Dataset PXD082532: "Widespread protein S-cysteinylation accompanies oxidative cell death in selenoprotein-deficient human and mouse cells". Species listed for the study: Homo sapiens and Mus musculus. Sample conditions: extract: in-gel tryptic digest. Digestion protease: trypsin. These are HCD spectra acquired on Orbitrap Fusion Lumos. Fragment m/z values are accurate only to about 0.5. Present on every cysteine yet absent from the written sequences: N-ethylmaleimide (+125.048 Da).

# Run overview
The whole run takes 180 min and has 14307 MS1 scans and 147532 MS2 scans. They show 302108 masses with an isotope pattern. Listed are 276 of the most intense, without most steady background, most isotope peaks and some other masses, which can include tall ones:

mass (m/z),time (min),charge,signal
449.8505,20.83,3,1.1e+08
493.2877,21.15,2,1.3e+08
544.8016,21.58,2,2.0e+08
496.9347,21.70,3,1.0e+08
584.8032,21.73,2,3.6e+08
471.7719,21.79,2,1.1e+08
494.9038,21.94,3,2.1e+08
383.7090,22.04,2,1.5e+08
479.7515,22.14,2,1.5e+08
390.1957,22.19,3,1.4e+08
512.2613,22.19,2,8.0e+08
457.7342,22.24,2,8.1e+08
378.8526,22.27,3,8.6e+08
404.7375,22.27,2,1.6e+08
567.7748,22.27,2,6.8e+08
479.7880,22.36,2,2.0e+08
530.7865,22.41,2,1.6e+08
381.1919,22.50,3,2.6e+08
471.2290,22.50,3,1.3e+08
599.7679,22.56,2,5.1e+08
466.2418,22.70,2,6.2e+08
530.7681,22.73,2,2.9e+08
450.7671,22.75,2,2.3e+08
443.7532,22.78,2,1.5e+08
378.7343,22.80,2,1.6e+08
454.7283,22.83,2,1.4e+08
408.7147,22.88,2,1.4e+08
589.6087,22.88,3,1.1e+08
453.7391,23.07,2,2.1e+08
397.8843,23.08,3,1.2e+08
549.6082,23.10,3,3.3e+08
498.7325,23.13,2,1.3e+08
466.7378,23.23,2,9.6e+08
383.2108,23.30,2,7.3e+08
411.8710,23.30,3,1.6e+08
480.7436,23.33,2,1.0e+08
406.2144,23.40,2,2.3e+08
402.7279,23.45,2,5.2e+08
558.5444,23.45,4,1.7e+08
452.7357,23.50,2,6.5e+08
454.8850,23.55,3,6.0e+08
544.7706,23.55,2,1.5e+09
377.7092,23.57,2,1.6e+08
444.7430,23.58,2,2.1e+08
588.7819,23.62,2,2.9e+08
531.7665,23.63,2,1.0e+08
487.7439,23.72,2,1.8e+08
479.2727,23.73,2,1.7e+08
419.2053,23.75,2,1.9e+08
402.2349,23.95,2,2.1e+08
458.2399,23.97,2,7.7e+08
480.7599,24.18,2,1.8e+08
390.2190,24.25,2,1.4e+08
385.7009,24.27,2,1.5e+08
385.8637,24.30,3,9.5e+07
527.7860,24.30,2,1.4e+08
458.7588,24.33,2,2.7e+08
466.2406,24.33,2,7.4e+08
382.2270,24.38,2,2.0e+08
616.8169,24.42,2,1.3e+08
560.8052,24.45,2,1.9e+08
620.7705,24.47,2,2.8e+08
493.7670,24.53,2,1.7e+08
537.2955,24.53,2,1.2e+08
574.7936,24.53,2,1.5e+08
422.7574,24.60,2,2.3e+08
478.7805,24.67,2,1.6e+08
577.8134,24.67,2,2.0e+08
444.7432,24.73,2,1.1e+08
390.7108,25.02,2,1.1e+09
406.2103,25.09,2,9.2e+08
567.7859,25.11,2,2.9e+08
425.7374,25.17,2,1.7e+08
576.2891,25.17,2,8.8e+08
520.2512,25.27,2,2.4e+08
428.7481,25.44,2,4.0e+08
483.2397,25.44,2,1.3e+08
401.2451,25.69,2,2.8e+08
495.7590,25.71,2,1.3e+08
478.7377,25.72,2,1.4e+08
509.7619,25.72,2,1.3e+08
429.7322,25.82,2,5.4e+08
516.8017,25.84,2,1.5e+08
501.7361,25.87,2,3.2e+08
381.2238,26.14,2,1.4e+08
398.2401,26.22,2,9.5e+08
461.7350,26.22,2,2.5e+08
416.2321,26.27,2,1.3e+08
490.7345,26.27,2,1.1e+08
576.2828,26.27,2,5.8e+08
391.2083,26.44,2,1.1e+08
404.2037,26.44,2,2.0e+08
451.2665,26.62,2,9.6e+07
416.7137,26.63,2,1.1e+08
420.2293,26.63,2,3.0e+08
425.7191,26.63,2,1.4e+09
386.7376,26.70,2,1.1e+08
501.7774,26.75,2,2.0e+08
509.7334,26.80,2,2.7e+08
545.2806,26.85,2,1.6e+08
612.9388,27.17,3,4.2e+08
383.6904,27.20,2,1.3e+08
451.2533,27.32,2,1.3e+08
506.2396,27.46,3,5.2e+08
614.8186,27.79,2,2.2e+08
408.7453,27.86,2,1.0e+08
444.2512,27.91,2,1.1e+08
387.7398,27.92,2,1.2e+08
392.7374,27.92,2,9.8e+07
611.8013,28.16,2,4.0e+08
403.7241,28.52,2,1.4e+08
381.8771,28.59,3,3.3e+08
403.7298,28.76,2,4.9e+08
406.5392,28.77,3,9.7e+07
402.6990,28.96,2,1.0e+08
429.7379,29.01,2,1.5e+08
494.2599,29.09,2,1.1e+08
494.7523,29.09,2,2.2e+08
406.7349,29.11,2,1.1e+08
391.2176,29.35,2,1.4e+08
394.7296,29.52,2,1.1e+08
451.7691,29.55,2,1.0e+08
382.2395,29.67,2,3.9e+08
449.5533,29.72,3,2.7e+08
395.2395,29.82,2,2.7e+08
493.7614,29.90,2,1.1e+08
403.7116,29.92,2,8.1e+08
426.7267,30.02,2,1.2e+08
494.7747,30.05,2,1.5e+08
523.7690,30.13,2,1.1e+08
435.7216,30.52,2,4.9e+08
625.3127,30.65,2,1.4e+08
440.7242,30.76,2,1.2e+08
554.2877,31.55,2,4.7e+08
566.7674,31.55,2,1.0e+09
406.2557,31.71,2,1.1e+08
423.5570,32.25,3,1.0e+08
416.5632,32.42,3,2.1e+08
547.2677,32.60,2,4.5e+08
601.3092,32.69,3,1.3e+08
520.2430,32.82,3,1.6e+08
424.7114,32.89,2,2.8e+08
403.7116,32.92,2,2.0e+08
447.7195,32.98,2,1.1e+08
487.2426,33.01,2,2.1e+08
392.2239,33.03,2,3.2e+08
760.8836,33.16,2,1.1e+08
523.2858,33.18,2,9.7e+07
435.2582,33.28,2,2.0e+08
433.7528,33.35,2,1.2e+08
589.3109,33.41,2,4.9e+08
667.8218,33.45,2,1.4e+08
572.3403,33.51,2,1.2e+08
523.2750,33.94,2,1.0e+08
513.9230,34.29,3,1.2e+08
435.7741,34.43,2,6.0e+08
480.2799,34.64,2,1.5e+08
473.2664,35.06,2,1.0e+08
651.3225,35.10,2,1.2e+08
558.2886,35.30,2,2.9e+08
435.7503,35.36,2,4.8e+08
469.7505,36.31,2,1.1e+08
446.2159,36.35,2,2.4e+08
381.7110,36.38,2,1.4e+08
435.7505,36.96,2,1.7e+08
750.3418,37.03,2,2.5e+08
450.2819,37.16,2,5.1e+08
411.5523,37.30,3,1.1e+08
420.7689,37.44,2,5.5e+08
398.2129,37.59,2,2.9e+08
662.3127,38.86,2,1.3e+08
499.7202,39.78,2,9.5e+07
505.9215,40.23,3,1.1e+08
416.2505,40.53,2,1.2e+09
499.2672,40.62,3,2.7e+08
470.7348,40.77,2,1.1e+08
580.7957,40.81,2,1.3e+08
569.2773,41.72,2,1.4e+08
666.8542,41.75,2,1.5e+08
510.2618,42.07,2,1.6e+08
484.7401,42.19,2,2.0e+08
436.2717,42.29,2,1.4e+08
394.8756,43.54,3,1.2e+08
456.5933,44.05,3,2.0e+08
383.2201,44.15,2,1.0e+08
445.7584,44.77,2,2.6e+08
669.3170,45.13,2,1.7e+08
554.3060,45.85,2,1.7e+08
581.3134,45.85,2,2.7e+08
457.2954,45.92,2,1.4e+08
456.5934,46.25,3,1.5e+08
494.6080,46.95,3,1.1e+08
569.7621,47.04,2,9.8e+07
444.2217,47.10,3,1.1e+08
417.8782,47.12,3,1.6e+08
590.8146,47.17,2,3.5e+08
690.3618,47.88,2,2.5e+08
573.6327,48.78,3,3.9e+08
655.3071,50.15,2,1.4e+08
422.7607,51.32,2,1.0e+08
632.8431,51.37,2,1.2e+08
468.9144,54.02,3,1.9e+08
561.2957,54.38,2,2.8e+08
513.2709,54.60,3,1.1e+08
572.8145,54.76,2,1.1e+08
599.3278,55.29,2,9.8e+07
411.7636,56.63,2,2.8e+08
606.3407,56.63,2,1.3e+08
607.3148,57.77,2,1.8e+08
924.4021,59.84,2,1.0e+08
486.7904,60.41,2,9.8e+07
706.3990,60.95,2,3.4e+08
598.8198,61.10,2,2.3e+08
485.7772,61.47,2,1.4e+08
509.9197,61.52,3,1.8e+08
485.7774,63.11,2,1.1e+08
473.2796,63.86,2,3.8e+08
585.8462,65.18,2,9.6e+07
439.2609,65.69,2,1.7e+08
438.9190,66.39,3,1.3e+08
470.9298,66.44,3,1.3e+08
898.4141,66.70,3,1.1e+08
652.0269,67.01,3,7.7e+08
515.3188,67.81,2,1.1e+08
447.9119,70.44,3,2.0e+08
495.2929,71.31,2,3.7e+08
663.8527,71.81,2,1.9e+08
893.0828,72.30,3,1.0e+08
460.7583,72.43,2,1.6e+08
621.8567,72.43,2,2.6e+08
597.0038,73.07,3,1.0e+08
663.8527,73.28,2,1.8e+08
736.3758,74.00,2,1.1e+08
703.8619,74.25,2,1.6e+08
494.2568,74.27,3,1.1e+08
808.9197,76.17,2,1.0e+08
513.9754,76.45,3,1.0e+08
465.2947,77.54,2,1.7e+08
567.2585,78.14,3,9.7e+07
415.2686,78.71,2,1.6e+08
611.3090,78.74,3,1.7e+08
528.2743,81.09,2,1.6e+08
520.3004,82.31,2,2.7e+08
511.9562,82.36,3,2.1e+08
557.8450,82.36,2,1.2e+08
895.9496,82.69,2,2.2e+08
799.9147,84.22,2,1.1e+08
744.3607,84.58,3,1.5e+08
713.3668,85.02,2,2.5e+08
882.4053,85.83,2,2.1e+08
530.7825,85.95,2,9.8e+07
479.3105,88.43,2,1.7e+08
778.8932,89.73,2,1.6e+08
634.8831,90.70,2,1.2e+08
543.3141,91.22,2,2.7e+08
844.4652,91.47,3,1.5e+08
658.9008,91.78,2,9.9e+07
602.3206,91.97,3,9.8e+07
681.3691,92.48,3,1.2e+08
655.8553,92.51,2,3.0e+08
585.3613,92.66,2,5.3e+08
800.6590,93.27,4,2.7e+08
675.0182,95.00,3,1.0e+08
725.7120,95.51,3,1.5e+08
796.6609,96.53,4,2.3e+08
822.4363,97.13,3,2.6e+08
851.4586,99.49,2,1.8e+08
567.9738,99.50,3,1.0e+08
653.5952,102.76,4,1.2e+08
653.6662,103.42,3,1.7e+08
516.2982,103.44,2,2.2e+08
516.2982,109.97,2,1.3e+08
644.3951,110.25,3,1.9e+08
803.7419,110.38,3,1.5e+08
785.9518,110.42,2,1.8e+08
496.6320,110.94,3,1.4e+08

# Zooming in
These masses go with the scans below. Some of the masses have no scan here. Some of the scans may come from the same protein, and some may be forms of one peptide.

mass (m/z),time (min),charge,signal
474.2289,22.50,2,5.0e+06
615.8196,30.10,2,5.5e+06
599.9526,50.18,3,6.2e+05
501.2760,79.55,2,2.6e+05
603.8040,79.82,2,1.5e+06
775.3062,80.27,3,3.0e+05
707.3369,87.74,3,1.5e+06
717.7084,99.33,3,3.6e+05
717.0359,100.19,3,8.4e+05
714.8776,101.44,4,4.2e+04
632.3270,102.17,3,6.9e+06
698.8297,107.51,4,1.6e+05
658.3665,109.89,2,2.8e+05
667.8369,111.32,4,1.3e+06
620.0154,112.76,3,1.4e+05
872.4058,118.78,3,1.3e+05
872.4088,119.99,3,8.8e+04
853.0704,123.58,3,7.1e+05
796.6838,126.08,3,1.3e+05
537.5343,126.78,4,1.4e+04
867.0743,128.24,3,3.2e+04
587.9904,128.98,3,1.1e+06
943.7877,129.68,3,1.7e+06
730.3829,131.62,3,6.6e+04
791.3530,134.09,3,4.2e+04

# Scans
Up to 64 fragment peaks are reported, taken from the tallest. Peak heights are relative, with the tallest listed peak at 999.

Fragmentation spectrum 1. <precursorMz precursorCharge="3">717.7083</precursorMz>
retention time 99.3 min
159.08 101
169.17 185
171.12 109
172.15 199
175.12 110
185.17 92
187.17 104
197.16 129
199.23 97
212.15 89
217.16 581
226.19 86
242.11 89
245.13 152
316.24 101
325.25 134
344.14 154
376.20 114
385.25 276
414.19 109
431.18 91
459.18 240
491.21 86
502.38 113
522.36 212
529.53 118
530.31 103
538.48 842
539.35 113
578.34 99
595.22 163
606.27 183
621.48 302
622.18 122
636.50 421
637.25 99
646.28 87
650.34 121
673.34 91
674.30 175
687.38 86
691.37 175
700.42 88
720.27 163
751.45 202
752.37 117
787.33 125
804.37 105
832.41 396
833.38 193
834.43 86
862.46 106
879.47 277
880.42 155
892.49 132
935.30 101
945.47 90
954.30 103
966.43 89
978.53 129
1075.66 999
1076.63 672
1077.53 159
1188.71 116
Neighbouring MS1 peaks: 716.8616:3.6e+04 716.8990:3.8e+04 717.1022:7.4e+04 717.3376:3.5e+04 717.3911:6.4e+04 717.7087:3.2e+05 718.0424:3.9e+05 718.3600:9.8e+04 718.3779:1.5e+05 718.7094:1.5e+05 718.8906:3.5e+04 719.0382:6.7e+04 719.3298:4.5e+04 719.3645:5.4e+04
Call: M[+15.9949]IPCDFLIPVQTQHPIR with an M+2 precursor (very strong)
Ions assigned:
  175.12 y1
  376.20 y6^2+
  385.25 y3
  522.36 y4
  538.48 y9^2+
  650.34 y5
  751.45 y6
  752.37 y6 iso1
  862.46 y7-17
  879.47 y7
  880.42 y7 iso1
  945.47 y15^2+
  978.53 y8
  1075.66 y9
  1076.63 y9 iso1
  1188.71 y10

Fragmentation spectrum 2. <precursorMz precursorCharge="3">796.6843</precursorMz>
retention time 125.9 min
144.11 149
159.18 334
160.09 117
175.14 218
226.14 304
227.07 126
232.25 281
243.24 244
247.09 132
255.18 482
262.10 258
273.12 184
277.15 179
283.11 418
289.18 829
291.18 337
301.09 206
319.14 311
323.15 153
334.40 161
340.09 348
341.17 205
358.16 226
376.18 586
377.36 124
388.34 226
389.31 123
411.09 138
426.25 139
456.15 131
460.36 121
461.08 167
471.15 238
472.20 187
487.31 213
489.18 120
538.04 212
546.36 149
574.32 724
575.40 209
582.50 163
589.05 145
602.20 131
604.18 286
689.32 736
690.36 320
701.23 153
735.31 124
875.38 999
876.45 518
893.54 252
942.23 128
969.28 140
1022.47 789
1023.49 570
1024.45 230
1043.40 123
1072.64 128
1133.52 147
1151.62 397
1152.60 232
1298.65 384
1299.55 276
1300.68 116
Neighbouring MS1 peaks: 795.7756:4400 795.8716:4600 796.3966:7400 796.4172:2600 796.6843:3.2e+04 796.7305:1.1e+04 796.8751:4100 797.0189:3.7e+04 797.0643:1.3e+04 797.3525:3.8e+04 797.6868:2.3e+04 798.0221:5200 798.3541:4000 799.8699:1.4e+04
Call: [+42.0106]-EFGIDPQNM[+15.9949]FEFWDWVGGR (moderate)
Ions assigned:
  144.11 a1
  159.18 Imm-W
  175.14 y1
  232.25 y2
  289.18 y3
  291.18 a2
  301.09 b2-18
  319.14 b2
  358.16 b3-18
  376.18 b3
  377.36 b3 iso1
  388.34 y4
  471.15 b4-18
  489.18 b4
  574.32 y5
  575.40 y5 iso1
  604.18 b5
  689.32 y6
  690.36 y6 iso1
  701.23 b6
  875.38 y7
  876.45 y7 iso1
  1022.47 y8
  1023.49 y8 iso1
  1133.52 y9-18
  1151.62 y9
  1152.60 y9 iso1
  1298.65 y10
  1299.55 y10 iso1

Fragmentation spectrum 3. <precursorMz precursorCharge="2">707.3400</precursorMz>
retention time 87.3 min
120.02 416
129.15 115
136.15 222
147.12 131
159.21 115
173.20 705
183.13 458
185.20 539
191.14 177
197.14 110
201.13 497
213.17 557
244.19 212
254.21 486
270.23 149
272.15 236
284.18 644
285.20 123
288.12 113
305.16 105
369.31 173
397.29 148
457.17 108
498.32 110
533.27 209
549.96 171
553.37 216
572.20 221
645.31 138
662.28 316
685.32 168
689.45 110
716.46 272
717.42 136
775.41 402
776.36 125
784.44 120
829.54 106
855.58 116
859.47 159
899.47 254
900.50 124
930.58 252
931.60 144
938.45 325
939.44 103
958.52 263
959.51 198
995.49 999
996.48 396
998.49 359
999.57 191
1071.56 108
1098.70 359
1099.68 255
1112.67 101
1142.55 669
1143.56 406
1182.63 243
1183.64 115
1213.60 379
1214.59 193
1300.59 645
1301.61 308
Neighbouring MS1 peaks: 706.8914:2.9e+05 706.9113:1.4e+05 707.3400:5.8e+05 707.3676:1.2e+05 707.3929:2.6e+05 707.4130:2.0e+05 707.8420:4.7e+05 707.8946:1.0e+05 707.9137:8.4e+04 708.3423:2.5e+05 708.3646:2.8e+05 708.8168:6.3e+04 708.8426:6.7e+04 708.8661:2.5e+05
Call: ISAFGYLECSAK (very strong)
Ions assigned:
  120.02 Imm-F
  129.15 y1-18
  136.15 Imm-Y
  147.12 y1
  173.20 a2
  183.13 b2-18
  201.13 b2
  244.19 a3
  254.21 b3-18
  272.15 b3
  288.12 y3-17
  305.16 y3
  498.32 y8^2+
  533.27 y4
  645.31 y5-17
  662.28 y5
  775.41 y6
  776.36 y6 iso1
  938.45 y7
  939.44 y7 iso1
  995.49 y8
  996.48 y8 iso1
  1142.55 y9
  1143.56 y9 iso1
  1213.60 y10
  1214.59 y10 iso1
  1300.59 y11
  1301.61 y11 iso1

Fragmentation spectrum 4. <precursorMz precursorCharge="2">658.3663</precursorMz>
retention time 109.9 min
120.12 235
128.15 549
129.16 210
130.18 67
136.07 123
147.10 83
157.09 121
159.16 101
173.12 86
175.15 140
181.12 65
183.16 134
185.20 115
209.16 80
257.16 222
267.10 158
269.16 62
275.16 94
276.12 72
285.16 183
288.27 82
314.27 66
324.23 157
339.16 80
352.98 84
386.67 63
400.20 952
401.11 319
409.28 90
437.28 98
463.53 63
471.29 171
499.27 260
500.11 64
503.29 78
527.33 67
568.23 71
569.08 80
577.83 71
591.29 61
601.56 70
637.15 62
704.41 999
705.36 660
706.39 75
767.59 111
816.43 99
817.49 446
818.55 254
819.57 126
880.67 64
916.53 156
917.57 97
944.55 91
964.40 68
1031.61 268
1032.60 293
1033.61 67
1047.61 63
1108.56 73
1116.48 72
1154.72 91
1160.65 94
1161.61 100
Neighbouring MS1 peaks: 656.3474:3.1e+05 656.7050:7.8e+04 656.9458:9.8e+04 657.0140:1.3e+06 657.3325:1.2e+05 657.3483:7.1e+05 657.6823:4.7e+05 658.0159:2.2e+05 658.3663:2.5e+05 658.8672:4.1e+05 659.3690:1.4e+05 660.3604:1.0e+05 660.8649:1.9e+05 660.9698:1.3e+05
Call: [+42.0106]-LEDVLPLAFTR (moderate)
Ions assigned:
  120.12 Imm-F
  128.15 a1
  157.09 y1-18
  175.15 y1
  257.16 a2
  267.10 b2-18
  285.16 b2
  352.98 y6^2+
  400.20 b3
  401.11 b3 iso1
  409.28 y7^2+
  471.29 a4
  499.27 b4
  500.11 b4 iso1
  704.41 y6
  817.49 y7
  818.55 y7 iso1
  916.53 y8
  917.57 y8 iso1
  1031.61 y9
  1160.65 y10

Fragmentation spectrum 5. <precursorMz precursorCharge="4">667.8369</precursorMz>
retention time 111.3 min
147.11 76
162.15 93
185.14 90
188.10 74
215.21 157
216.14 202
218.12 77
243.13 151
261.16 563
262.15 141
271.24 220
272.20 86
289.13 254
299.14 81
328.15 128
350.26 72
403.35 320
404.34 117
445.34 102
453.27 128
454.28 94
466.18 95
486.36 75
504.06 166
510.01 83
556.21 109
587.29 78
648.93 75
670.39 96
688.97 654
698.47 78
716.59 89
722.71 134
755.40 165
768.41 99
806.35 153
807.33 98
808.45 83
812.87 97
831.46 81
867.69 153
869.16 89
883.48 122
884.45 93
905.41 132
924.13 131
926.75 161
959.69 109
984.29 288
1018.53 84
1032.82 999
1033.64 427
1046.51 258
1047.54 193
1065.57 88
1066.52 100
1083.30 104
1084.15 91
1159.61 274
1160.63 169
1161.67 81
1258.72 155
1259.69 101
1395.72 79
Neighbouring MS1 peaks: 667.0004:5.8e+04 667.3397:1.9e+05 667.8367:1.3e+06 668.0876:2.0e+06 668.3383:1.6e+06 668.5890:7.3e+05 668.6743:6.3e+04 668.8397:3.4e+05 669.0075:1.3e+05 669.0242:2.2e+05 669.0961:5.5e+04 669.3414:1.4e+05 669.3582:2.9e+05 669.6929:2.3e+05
Call: [+42.0106]-VFNTTPDDLDLHVIYDVSHNIAK (moderate)
Ions assigned:
  147.11 y1
  218.12 y2
  261.16 a2
  271.24 b2-18
  289.13 b2
  403.35 b3
  404.34 b3 iso1
  445.34 y4
  466.18 y12^3+
  486.36 b4-18
  587.29 b5-18
  688.97 y18^3+
  698.47 y12^2+
  722.71 y19^3+
  755.40 b13^2+ or y13^2+
  768.41 y7
  812.87 y14^2+
  869.16 y15^2+
  883.48 y8
  926.75 y16^2+
  984.29 y17^2+
  1032.82 y18^2+
  1046.51 y9
  1047.54 y9 iso1
  1083.30 y19^2+
  1159.61 y10
  1160.63 y10 iso1
  1258.72 y11
  1259.69 y11 iso1
  1395.72 y12

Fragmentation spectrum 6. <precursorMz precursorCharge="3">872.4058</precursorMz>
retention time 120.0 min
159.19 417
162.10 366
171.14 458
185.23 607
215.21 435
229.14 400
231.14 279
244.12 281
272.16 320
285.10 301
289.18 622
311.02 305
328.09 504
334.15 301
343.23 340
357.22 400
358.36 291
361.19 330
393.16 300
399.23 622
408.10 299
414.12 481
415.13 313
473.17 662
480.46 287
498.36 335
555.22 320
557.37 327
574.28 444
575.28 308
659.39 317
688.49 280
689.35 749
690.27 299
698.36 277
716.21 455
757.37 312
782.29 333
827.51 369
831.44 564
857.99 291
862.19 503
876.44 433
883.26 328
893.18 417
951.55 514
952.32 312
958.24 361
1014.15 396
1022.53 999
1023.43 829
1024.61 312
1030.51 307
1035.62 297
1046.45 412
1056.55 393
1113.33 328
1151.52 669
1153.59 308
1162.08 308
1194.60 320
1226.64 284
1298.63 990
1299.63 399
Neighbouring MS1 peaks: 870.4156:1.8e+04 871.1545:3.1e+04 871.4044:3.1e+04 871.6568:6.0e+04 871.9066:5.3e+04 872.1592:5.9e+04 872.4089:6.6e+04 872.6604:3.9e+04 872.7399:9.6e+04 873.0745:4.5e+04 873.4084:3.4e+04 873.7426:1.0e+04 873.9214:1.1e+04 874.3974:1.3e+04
Call: [+42.0106]-VKEFGIDPQNM[+15.9949]FEFWDWVGGR (moderate)
Ions assigned:
  159.19 Imm-W
  289.18 y3
  399.23 b3
  574.28 y5
  659.39 b11^2+
  688.49 a6
  689.35 y6
  690.27 y6 iso1
  698.36 b6-18
  831.44 b7
  893.18 y14^2+
  1022.53 y8
  1023.43 y8 iso1
  1035.62 y17^2+
  1056.55 b9
  1151.52 y9
  1298.63 y10
  1299.63 y10 iso1

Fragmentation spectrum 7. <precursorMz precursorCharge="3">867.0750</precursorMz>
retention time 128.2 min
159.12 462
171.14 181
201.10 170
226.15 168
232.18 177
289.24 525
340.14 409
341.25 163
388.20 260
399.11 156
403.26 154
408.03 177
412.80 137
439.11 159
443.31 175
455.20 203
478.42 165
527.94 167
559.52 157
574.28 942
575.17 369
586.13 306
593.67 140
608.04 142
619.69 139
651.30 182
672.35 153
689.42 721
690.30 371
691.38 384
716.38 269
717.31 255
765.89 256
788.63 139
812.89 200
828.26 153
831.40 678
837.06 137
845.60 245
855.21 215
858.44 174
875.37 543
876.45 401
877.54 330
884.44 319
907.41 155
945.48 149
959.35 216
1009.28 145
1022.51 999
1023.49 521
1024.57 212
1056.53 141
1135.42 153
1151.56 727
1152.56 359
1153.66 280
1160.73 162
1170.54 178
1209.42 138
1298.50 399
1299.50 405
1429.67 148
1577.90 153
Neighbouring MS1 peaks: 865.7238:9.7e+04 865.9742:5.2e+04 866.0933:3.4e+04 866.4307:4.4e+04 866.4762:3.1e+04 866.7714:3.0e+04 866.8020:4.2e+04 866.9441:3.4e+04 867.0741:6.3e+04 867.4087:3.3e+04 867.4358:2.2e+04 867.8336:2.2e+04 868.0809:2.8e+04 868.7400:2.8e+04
Call: [+42.0106]-VKEFGIDPQNMFEFWDWVGGR (weak)
Ions assigned:
  159.12 Imm-W
  232.18 y2
  289.24 y3
  388.20 y4
  399.11 b3
  574.28 y5
  575.17 y5 iso1
  586.13 b10^2+
  651.30 b11^2+
  672.35 y6-17
  689.42 y6
  690.30 y6 iso1
  716.38 b6
  831.40 b7
  858.44 y7-17
  875.37 y7
  1022.51 y8
  1023.49 y8 iso1
  1056.53 b9
  1151.56 y9
  1152.56 y9 iso1
  1170.54 b10
  1298.50 y10
  1299.50 y10 iso1
  1429.67 y11

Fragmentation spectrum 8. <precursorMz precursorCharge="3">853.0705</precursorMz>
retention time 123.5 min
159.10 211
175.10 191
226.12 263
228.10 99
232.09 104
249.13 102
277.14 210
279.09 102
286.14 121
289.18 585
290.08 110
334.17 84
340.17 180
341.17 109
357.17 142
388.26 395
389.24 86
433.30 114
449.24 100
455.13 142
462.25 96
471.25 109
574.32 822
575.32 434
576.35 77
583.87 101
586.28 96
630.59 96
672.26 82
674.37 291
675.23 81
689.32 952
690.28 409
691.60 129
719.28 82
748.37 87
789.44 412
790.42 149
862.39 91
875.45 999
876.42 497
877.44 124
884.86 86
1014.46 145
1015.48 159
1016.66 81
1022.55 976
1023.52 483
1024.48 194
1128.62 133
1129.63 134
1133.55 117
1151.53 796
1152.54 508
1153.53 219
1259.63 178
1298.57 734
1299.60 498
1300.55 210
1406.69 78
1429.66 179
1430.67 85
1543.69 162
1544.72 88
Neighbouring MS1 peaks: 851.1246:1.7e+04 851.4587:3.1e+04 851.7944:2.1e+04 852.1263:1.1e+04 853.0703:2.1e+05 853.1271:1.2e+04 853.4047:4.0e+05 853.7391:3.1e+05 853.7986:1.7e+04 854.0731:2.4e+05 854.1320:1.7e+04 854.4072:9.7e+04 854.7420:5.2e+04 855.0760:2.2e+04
Call: VKEFGIDPQNMFEFWDWVGGR (very strong)
Ions assigned:
  159.10 Imm-W
  175.10 y1
  228.10 b2
  232.09 y2
  289.18 y3
  340.17 b3-17
  357.17 b3
  388.26 y4
  389.24 y4 iso1
  574.32 y5
  630.59 b11^2+
  672.26 y6-17
  674.37 b6
  675.23 b6 iso1
  689.32 y6
  690.28 y6 iso1
  789.44 b7
  790.42 b7 iso1
  875.45 y7
  876.42 y7 iso1
  884.86 y14^2+
  1014.46 b9
  1022.55 y8
  1023.52 y8 iso1
  1128.62 b10
  1133.55 y9-18
  1151.53 y9
  1152.54 y9 iso1
  1259.63 b11
  1298.57 y10
  1299.60 y10 iso1
  1406.69 b12
  1429.66 y11
  1430.67 y11 iso1
  1543.69 y12
  1544.72 y12 iso1

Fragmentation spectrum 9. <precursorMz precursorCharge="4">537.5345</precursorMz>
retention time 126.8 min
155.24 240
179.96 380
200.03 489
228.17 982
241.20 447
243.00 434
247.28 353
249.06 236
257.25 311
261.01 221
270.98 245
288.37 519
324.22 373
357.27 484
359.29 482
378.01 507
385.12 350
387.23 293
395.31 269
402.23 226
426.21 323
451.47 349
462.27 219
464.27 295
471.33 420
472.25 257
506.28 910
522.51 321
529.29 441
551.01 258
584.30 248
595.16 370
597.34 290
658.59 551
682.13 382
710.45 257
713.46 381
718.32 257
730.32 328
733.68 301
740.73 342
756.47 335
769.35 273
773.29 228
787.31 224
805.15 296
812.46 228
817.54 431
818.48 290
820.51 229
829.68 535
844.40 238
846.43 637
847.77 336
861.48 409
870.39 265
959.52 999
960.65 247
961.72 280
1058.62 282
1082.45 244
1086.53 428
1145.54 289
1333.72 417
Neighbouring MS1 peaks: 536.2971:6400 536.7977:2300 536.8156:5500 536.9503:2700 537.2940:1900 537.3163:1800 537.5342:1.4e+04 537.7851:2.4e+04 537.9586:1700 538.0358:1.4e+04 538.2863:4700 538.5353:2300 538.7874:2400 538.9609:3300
Call: NLDFQDVLDKLADMGIAIR (very strong)
Ions assigned:
  228.17 b2
  288.37 y2
  359.29 y3
  462.27 a4
  529.29 y5
  595.16 b10^2+
  658.59 y12^2+
  820.51 y15-18^2+
  829.68 y15^2+
  846.43 y8
  959.52 y9

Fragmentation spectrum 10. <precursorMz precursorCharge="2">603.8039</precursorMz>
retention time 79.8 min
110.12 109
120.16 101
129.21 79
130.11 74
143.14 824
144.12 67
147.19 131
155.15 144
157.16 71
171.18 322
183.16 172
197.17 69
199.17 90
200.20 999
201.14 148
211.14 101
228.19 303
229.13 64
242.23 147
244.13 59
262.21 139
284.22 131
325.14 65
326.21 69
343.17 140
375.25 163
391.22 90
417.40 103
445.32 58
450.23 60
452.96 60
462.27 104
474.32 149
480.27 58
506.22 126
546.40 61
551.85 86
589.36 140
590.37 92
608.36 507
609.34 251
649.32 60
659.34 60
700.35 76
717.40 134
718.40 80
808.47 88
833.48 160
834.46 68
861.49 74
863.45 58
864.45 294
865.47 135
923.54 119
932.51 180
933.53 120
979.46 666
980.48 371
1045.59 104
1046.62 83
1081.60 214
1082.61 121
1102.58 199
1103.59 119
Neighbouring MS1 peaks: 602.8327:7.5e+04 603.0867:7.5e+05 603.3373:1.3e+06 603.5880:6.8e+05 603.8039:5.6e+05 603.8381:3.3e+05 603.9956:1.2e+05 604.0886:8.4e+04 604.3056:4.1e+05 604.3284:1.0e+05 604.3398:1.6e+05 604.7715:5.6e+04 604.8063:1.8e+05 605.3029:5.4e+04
Call: NLDFQDVLDK (very strong)
Ions assigned:
  120.16 Imm-F
  129.21 y1-18
  147.19 y1
  200.20 a2
  211.14 b2-17
  228.19 b2
  244.13 y2-18
  262.21 y2
  325.14 b3-18
  326.21 b3-17
  343.17 b3
  375.25 y3
  462.27 a4
  474.32 y4
  589.36 y5
  700.35 y6-17
  717.40 y6
  718.40 y6 iso1
  864.45 y7
  865.47 y7 iso1
  979.46 y8
  980.48 y8 iso1

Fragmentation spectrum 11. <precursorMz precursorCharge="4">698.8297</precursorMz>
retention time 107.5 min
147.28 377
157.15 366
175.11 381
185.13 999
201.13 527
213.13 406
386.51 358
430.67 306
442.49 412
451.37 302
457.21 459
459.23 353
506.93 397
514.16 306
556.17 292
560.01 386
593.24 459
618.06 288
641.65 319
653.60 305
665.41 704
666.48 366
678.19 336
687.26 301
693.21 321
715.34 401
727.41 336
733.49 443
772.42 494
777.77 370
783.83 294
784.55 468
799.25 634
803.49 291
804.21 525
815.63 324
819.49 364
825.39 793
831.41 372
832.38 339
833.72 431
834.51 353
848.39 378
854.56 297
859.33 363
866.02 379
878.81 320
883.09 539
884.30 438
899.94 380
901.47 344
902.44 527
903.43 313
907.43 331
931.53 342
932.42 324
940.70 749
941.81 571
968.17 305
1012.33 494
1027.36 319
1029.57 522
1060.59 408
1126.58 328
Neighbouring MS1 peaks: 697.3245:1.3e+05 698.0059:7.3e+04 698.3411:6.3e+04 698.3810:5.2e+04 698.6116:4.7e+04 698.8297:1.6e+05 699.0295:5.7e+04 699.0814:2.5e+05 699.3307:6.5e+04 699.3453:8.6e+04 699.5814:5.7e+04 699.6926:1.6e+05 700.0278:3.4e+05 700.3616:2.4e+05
Call: SPEEQCLDVVTHWIQEGEEGRPK with an M+1 precursor (very strong)
Ions assigned:
  157.15 a2
  185.13 b2
  457.21 y4
  556.17 y14^3+
  715.34 y6
  733.49 y12^2+
  772.42 y7
  783.83 y13^2+ or y19^3+
  799.25 b6
  825.39 b13^2+
  833.72 y14^2+
  883.09 y15^2+
  901.47 y8
  940.70 y16^2+
  1027.36 b8
  1029.57 y9

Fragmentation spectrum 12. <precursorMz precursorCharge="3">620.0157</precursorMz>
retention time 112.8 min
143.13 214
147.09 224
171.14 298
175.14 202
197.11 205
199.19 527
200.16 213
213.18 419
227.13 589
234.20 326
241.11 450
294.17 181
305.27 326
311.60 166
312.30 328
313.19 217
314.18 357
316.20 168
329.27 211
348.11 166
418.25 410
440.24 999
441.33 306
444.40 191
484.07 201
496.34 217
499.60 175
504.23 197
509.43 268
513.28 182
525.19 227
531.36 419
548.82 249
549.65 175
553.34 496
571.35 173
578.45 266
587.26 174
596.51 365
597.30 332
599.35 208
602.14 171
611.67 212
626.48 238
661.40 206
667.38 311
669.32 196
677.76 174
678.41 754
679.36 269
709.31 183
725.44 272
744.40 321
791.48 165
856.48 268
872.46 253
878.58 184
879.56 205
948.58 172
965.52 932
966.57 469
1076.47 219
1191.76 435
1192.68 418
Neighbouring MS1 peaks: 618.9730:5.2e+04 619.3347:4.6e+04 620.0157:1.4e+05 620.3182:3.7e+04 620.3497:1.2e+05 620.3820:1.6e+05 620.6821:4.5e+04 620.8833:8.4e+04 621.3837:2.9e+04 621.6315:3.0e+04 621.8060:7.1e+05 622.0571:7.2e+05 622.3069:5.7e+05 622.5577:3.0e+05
Call: [+26.0157]-TLAQLNPESSLFIIASK (moderate)
Ions assigned:
  147.09 y1
  213.18 a2
  234.20 y2
  241.11 b2
  294.17 b3-18
  305.27 y3
  312.30 b3
  418.25 y4
  440.24 b4
  441.33 b4 iso1
  531.36 y5
  553.34 b5
  596.51 y11^2+
  661.40 y6-17
  667.38 b6
  678.41 y6
  679.36 y6 iso1
  791.48 y7
  856.48 b16^2+
  878.58 y8
  948.58 y9-17
  965.52 y9
  966.57 y9 iso1
  1191.76 y11

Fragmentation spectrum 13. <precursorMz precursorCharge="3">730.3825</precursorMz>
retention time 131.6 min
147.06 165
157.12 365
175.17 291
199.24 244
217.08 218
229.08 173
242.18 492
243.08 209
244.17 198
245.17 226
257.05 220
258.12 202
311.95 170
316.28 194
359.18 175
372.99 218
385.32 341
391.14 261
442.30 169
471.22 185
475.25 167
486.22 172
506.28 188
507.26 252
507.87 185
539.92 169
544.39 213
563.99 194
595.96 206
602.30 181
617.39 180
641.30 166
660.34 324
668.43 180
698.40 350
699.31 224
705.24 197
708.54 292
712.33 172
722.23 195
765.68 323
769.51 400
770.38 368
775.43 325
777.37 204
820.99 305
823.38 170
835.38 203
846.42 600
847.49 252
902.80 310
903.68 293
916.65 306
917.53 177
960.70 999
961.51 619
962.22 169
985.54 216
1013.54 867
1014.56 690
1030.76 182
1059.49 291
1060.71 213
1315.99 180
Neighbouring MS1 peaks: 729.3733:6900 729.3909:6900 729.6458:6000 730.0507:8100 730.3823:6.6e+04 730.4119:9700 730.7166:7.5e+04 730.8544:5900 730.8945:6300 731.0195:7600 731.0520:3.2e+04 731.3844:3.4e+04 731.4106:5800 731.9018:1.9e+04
Call: [+42.0106]-NLDFQDVLDKLADMGIAIR (strong); else ALYENMLVELPFAGFFLSK (very weak)
Different peptides fit this precursor.
Ions assigned for the leading candidate:
  157.12 b1
  175.17 y1
  242.18 a2
  359.18 y3
  385.32 b3
  544.39 y10^2+
  602.30 y11^2+ or y16^3+
  660.34 b5 or y6
  765.68 y14^2+ or b13^2+
  775.43 y7
  846.42 y8
  847.49 y8 iso1
  902.80 y16^2+
  960.70 y17^2+

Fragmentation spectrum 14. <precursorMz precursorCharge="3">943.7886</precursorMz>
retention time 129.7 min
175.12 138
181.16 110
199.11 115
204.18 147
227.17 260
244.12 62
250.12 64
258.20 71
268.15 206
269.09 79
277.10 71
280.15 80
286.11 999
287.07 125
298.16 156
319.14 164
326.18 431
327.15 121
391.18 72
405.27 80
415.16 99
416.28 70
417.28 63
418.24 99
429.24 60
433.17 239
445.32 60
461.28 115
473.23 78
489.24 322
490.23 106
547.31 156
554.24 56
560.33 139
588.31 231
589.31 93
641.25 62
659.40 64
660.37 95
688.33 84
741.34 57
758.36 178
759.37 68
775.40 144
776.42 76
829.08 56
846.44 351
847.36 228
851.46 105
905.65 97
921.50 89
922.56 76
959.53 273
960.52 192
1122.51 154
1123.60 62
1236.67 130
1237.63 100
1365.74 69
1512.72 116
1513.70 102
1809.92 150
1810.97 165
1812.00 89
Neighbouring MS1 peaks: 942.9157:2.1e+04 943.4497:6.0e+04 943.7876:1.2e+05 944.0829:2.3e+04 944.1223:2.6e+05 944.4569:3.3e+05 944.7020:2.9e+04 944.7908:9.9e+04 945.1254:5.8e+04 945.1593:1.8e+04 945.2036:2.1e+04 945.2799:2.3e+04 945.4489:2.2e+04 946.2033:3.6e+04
Call: [+42.0106]-DQFPEVYVPTVFENYIADIEVDGK (moderate)
Ions assigned:
  204.18 y2
  258.20 a2
  268.15 b2-18
  286.11 b2
  319.14 y3
  405.27 a3
  415.16 b3-18
  418.24 y4
  433.17 b3
  461.28 b7^2+
  547.31 y5
  641.25 b5-18
  660.37 y6
  741.34 b6-17
  758.36 b6
  759.37 b6 iso1
  775.40 y7
  776.42 y7 iso1
  846.44 y8
  847.36 y8 iso1
  905.65 y16^2+
  921.50 b7
  959.53 y9
  960.52 y9 iso1
  1122.51 y10
  1123.60 y10 iso1
  1236.67 y11
  1237.63 y11 iso1
  1365.74 y12
  1512.72 y13
  1513.70 y13 iso1
  1809.92 y16
  1810.97 y16 iso1

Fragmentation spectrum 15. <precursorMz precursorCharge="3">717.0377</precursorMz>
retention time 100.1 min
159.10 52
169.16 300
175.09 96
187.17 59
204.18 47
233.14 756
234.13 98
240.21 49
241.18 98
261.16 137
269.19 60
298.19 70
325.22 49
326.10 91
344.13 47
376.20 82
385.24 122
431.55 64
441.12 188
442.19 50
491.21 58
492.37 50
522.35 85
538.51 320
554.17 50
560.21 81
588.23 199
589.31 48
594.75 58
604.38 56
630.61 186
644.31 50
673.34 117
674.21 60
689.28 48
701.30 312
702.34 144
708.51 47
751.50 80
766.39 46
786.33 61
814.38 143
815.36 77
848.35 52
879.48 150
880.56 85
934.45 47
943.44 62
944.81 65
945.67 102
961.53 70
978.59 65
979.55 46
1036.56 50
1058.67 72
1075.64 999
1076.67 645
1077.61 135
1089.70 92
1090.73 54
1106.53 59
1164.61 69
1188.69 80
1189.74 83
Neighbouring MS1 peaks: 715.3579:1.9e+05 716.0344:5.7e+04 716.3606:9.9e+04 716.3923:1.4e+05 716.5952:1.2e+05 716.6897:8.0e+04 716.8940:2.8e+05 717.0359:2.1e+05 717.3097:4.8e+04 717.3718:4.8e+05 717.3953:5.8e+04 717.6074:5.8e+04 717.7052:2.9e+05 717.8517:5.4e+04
Call: M[+15.9949]IPCDFLIPVQTQHPIR (very strong)
Ions assigned:
  175.09 y1
  233.14 a2
  261.16 b2
  376.20 y6^2+
  385.24 y3
  522.35 y4
  538.51 y9^2+
  630.61 y15^3+
  673.34 a5
  701.30 b5
  702.34 b5 iso1
  751.50 y6
  814.38 b13^2+
  848.35 b6
  879.48 y7
  880.56 y7 iso1
  943.44 b7-18
  978.59 y8
  979.55 y8 iso1
  1075.64 y9
  1076.67 y9 iso1
  1188.69 y10

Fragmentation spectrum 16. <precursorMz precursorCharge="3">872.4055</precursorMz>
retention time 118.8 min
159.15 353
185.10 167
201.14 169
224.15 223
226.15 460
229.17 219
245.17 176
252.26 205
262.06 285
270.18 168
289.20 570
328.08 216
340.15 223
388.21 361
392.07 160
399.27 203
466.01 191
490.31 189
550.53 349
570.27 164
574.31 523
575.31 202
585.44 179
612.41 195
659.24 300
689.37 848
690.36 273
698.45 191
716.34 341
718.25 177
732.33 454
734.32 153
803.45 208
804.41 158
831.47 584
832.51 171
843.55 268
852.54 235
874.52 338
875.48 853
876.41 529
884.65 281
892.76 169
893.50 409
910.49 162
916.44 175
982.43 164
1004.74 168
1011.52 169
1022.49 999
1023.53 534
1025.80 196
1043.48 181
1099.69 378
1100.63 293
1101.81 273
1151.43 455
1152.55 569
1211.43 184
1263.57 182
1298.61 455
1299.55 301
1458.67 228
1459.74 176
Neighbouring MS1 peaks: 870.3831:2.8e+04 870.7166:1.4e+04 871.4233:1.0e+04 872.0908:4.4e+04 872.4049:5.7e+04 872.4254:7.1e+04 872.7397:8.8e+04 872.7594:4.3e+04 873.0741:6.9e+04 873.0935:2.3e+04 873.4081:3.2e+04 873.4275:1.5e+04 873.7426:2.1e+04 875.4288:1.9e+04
Against scan 8, the neutral mass is about 58.00 Da heavier. Shared peaks include that scan's y3, y4, y5, y6, y7, y8, y9 and y10. Shifted by that mass, divided by the ion's charge: that scan's b11^2+ to 659.24.
Call: [+42.0106]-VKEFGIDPQNM[+15.9949]FEFWDWVGGR (moderate)
Ions assigned:
  159.15 Imm-W
  252.26 b2-18
  270.18 b2
  289.20 y3
  388.21 y4
  399.27 b3
  574.31 y5
  575.31 y5 iso1
  659.24 b11^2+
  689.37 y6
  690.36 y6 iso1
  698.45 b6-18
  716.34 b6
  803.45 a7
  831.47 b7
  832.51 b7 iso1
  875.48 y7
  876.41 y7 iso1
  892.76 y14^2+
  910.49 b8-18
  1022.49 y8
  1023.53 y8 iso1
  1151.43 y9
  1152.55 b10-18
  1298.61 y10
  1299.55 y10 iso1

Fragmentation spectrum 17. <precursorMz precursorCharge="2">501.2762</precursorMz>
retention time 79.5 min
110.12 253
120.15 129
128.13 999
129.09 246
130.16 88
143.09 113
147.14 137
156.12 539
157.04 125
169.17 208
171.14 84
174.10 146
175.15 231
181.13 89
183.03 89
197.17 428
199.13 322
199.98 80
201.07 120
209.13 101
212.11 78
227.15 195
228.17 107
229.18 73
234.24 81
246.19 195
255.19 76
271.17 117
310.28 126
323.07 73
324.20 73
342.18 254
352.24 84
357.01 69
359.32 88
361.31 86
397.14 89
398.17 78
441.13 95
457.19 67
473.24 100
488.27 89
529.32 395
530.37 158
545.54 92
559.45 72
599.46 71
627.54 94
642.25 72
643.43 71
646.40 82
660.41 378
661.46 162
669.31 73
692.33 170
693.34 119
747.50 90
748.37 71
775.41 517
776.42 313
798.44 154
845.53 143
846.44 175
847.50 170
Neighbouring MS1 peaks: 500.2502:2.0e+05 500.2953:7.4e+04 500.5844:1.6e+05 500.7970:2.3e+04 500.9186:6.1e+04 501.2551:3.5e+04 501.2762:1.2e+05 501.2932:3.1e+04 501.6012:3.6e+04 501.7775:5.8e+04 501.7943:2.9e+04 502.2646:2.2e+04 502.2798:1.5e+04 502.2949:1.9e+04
Against scan 13, this peptide measures about 1187.59 Da lighter. Shared peaks include scan 13's y1, y3, y7 and y8.
Call: [+42.0106]-LADMGIAIR (strong)
Ions assigned:
  128.13 a1
  156.12 b1
  175.15 y1
  199.13 a2
  209.13 b2-18
  227.15 b2
  271.17 y2-17
  324.20 b3-18
  342.18 b3
  359.32 y3
  473.24 b4
  529.32 y5
  530.37 y5 iso1
  660.41 y6
  661.46 y6 iso1
  775.41 y7
  776.42 y7 iso1
  846.44 y8

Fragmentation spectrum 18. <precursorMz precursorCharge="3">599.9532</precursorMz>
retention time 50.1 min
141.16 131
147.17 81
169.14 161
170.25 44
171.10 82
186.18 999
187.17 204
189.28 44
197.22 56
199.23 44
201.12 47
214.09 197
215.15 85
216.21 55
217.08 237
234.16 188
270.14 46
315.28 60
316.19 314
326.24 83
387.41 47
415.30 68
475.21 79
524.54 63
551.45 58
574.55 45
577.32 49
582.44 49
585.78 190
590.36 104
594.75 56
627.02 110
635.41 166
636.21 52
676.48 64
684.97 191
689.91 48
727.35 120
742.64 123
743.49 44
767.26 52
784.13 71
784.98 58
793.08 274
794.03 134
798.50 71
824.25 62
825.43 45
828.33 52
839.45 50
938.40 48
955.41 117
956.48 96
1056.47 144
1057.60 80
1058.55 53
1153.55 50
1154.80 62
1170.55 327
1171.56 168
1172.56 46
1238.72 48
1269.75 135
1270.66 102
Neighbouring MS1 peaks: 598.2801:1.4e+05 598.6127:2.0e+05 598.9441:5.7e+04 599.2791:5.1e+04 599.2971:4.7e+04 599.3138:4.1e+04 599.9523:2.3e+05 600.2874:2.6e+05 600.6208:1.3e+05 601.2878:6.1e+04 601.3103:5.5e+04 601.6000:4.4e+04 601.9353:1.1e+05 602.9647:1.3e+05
Call: NVTDVVNTCHDAGISK (very strong)
Ions assigned:
  147.17 y1
  186.18 a2
  214.09 b2
  217.08 y2-17
  234.16 y2
  315.28 b3
  475.21 y5
  585.78 y10^2+
  590.36 y6
  635.41 y11^2+
  684.97 y12^2+
  727.35 y7
  742.64 y13^2+
  793.08 y14^2+
  938.40 y8-17
  955.41 y8
  1056.47 y9
  1057.60 y9 iso1
  1153.55 y10-17
  1170.55 y10
  1171.56 y10 iso1
  1269.75 y11
  1270.66 y11 iso1

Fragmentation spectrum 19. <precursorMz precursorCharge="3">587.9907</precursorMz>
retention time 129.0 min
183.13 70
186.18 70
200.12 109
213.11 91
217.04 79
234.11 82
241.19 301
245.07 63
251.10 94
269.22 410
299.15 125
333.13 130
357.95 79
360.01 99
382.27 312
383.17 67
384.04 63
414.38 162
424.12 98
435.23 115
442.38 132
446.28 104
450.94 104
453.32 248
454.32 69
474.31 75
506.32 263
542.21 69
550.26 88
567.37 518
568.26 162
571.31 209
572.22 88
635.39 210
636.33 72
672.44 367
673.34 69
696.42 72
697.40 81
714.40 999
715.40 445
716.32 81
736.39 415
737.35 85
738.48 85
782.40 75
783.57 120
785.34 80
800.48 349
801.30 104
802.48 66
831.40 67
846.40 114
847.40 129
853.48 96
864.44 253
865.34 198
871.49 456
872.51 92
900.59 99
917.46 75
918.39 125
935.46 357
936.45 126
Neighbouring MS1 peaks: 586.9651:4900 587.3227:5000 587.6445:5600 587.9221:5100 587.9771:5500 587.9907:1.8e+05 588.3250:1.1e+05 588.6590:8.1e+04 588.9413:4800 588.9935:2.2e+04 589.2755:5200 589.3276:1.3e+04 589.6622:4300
Call: [+42.0106]-ILLANFLAQTEALM[+15.9949]R (strong)
Ions assigned:
  241.19 a2
  251.10 b2-18
  269.22 b2
  382.27 b3
  383.17 b3 iso1
  414.38 b7^2+
  435.23 y3
  453.32 b4
  454.32 b4 iso1
  506.32 y4
  567.37 b5
  568.26 b5 iso1
  635.39 y5
  636.33 y5 iso1
  696.42 b6-18
  697.40 b6-17
  714.40 b6
  715.40 b6 iso1
  736.39 y6
  737.35 y6 iso1
  785.34 b14-18^2+
  846.40 y7-18
  847.40 y7-17
  864.44 y7
  917.46 y8-18
  935.46 y8
  936.45 y8 iso1

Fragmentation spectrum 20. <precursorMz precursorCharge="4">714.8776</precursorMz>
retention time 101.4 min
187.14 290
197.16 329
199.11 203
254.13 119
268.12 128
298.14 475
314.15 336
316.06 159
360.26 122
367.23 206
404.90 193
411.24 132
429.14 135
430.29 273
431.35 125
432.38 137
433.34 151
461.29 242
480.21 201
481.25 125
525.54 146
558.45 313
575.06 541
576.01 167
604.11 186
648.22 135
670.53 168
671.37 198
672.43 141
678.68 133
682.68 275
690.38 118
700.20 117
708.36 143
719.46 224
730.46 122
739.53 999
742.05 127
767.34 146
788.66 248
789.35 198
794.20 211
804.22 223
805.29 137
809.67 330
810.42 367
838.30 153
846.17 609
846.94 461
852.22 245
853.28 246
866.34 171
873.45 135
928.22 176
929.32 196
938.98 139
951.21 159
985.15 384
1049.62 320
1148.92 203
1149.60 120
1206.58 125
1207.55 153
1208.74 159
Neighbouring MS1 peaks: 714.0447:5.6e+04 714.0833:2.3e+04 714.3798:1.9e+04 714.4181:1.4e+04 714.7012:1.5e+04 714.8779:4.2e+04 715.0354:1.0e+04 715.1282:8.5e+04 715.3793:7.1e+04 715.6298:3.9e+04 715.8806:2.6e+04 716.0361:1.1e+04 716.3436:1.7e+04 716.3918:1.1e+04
Call: unassigned

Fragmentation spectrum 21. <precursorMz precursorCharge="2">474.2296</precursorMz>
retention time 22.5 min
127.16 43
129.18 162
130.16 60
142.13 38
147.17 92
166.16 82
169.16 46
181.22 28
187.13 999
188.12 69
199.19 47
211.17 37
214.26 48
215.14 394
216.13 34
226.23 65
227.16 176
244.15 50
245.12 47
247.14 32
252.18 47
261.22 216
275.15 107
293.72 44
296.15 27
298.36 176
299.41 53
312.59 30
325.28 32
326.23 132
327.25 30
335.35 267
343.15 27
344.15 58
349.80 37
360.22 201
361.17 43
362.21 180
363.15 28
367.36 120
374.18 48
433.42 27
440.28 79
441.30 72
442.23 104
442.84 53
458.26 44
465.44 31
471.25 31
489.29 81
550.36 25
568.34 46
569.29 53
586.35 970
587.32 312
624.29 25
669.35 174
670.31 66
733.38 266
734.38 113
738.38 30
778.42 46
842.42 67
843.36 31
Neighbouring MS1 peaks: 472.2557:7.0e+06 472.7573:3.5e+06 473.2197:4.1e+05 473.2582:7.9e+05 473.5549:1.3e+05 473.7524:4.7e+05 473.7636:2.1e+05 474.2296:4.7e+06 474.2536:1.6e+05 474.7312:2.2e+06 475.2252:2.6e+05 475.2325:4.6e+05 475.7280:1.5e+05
Call: DVM[+15.9949]PEVNK (strong)
Ions assigned:
  129.18 y1-18
  147.17 y1
  187.13 a2
  215.14 b2
  244.15 y2-17
  261.22 y2
  293.72 y5^2+
  344.15 b3-18
  360.22 y3
  361.17 y3 iso1
  362.21 b3
  363.15 b3 iso1
  367.36 y6^2+
  471.25 y4-18
  489.29 y4
  568.34 y5-18
  569.29 y5-17
  586.35 y5
  587.32 y5 iso1
  669.35 b6-18
  670.31 b6-18 iso1
  733.38 y6
  734.38 y6 iso1

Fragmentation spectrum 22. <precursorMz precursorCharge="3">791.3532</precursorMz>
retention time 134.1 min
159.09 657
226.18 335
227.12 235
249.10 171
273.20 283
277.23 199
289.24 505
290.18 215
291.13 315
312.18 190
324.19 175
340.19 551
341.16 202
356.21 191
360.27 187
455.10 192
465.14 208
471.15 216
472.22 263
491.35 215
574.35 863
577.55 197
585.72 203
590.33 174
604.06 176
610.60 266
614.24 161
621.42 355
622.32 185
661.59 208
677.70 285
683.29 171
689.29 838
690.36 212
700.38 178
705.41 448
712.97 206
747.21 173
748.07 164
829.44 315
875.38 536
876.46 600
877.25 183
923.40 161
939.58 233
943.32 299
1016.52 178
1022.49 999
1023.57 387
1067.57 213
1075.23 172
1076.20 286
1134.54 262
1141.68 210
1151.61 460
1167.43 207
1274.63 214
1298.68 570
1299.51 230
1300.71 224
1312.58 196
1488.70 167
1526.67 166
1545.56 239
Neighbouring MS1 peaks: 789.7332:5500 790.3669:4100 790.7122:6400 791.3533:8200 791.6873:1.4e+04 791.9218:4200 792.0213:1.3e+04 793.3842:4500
Call: unknown

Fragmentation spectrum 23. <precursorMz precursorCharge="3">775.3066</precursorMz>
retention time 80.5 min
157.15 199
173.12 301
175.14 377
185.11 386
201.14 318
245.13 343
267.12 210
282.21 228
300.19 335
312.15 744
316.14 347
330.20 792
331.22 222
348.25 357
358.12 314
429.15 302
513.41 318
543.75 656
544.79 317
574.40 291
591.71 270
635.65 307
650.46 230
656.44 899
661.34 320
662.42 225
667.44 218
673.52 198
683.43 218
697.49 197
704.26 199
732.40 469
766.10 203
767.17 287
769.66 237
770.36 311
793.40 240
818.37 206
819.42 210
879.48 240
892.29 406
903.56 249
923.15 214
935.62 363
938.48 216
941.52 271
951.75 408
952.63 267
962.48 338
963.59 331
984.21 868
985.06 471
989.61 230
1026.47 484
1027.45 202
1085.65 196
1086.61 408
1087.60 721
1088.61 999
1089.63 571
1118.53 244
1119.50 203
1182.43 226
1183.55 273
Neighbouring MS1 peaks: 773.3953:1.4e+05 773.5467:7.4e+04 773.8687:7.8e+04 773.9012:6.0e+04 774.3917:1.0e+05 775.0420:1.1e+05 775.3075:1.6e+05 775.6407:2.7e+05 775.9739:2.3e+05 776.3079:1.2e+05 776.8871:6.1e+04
Call: ECPSDECGAGVFM[+15.9949]ASHFDR (very strong)
Ions assigned:
  157.15 y1-18
  175.14 y1
  330.20 a2
  358.12 b2
  574.40 y4
  661.34 y5
  732.40 y6
  879.48 y7
  892.29 y15^2+
  935.62 y16^2+
  984.21 y17^2+
  1026.47 y8
  1027.45 y8 iso1
  1182.43 y10

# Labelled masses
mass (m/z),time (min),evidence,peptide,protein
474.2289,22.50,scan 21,DVM[+15.9949]PEVNK,GPI
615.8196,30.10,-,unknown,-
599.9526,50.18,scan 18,NVTDVVNTCHDAGISK,RTCB
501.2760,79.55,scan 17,[+42.0106]-LADMGIAIR,RTCB
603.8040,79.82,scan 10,NLDFQDVLDK,RTCB
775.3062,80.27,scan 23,ECPSDECGAGVFM[+15.9949]ASHFDR,RPS27A
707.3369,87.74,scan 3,ISAFGYLECSAK,RHOC
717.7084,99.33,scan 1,M[+15.9949]IPCDFLIPVQTQHPIR with an M+2 precursor,GPI
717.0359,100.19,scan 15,M[+15.9949]IPCDFLIPVQTQHPIR,GPI
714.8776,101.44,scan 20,unknown,-
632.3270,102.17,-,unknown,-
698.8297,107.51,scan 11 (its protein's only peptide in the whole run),SPEEQCLDVVTHWIQEGEEGRPK with an M+1 precursor,PLAUR (rests on one peptide)
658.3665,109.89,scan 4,[+42.0106]-LEDVLPLAFTR (uncertain),"HP1BP3, if the peptide is right"
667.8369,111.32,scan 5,[+42.0106]-VFNTTPDDLDLHVIYDVSHNIAK (uncertain),"RTCB, if the peptide is right"
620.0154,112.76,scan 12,[+26.0157]-TLAQLNPESSLFIIASK (uncertain),"GPI, if the peptide is right"
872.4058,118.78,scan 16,[+42.0106]-VKEFGIDPQNM[+15.9949]FEFWDWVGGR (uncertain),"GPI, if the peptide is right"
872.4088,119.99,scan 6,[+42.0106]-VKEFGIDPQNM[+15.9949]FEFWDWVGGR (uncertain),"GPI, if the peptide is right"
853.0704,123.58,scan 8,VKEFGIDPQNMFEFWDWVGGR,GPI
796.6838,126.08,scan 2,[+42.0106]-EFGIDPQNM[+15.9949]FEFWDWVGGR (uncertain),"GPI, if the peptide is right"
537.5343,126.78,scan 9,NLDFQDVLDKLADMGIAIR,RTCB
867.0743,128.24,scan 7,[+42.0106]-VKEFGIDPQNMFEFWDWVGGR (only a guess),"GPI, if the peptide is right"
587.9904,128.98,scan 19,[+42.0106]-ILLANFLAQTEALM[+15.9949]R,GPI
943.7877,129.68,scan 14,[+42.0106]-DQFPEVYVPTVFENYIADIEVDGK (uncertain),"RHOC, if the peptide is right"
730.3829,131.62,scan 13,[+42.0106]-NLDFQDVLDKLADMGIAIR,RTCB
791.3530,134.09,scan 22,unknown,-

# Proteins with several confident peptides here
- Scans 1, 8, 15, 19 and 21: 4 peptides of Glucose-6-phosphate isomerase (GPI, P06744, Homo sapiens). These scans cover residues 117-124, 253-273, 401-417 and 424-438 of its 558 residues. Scans 2, 6, 7, 12 and 16 may belong here too.
- Scans 9, 10, 13, 17 and 18: 4 peptides of RNA-splicing ligase RtcB homolog (RTCB, Q9Y3I0, Homo sapiens). These scans cover residues 442-460 and 477-492 of its 505 residues. Scan 5 may belong here too.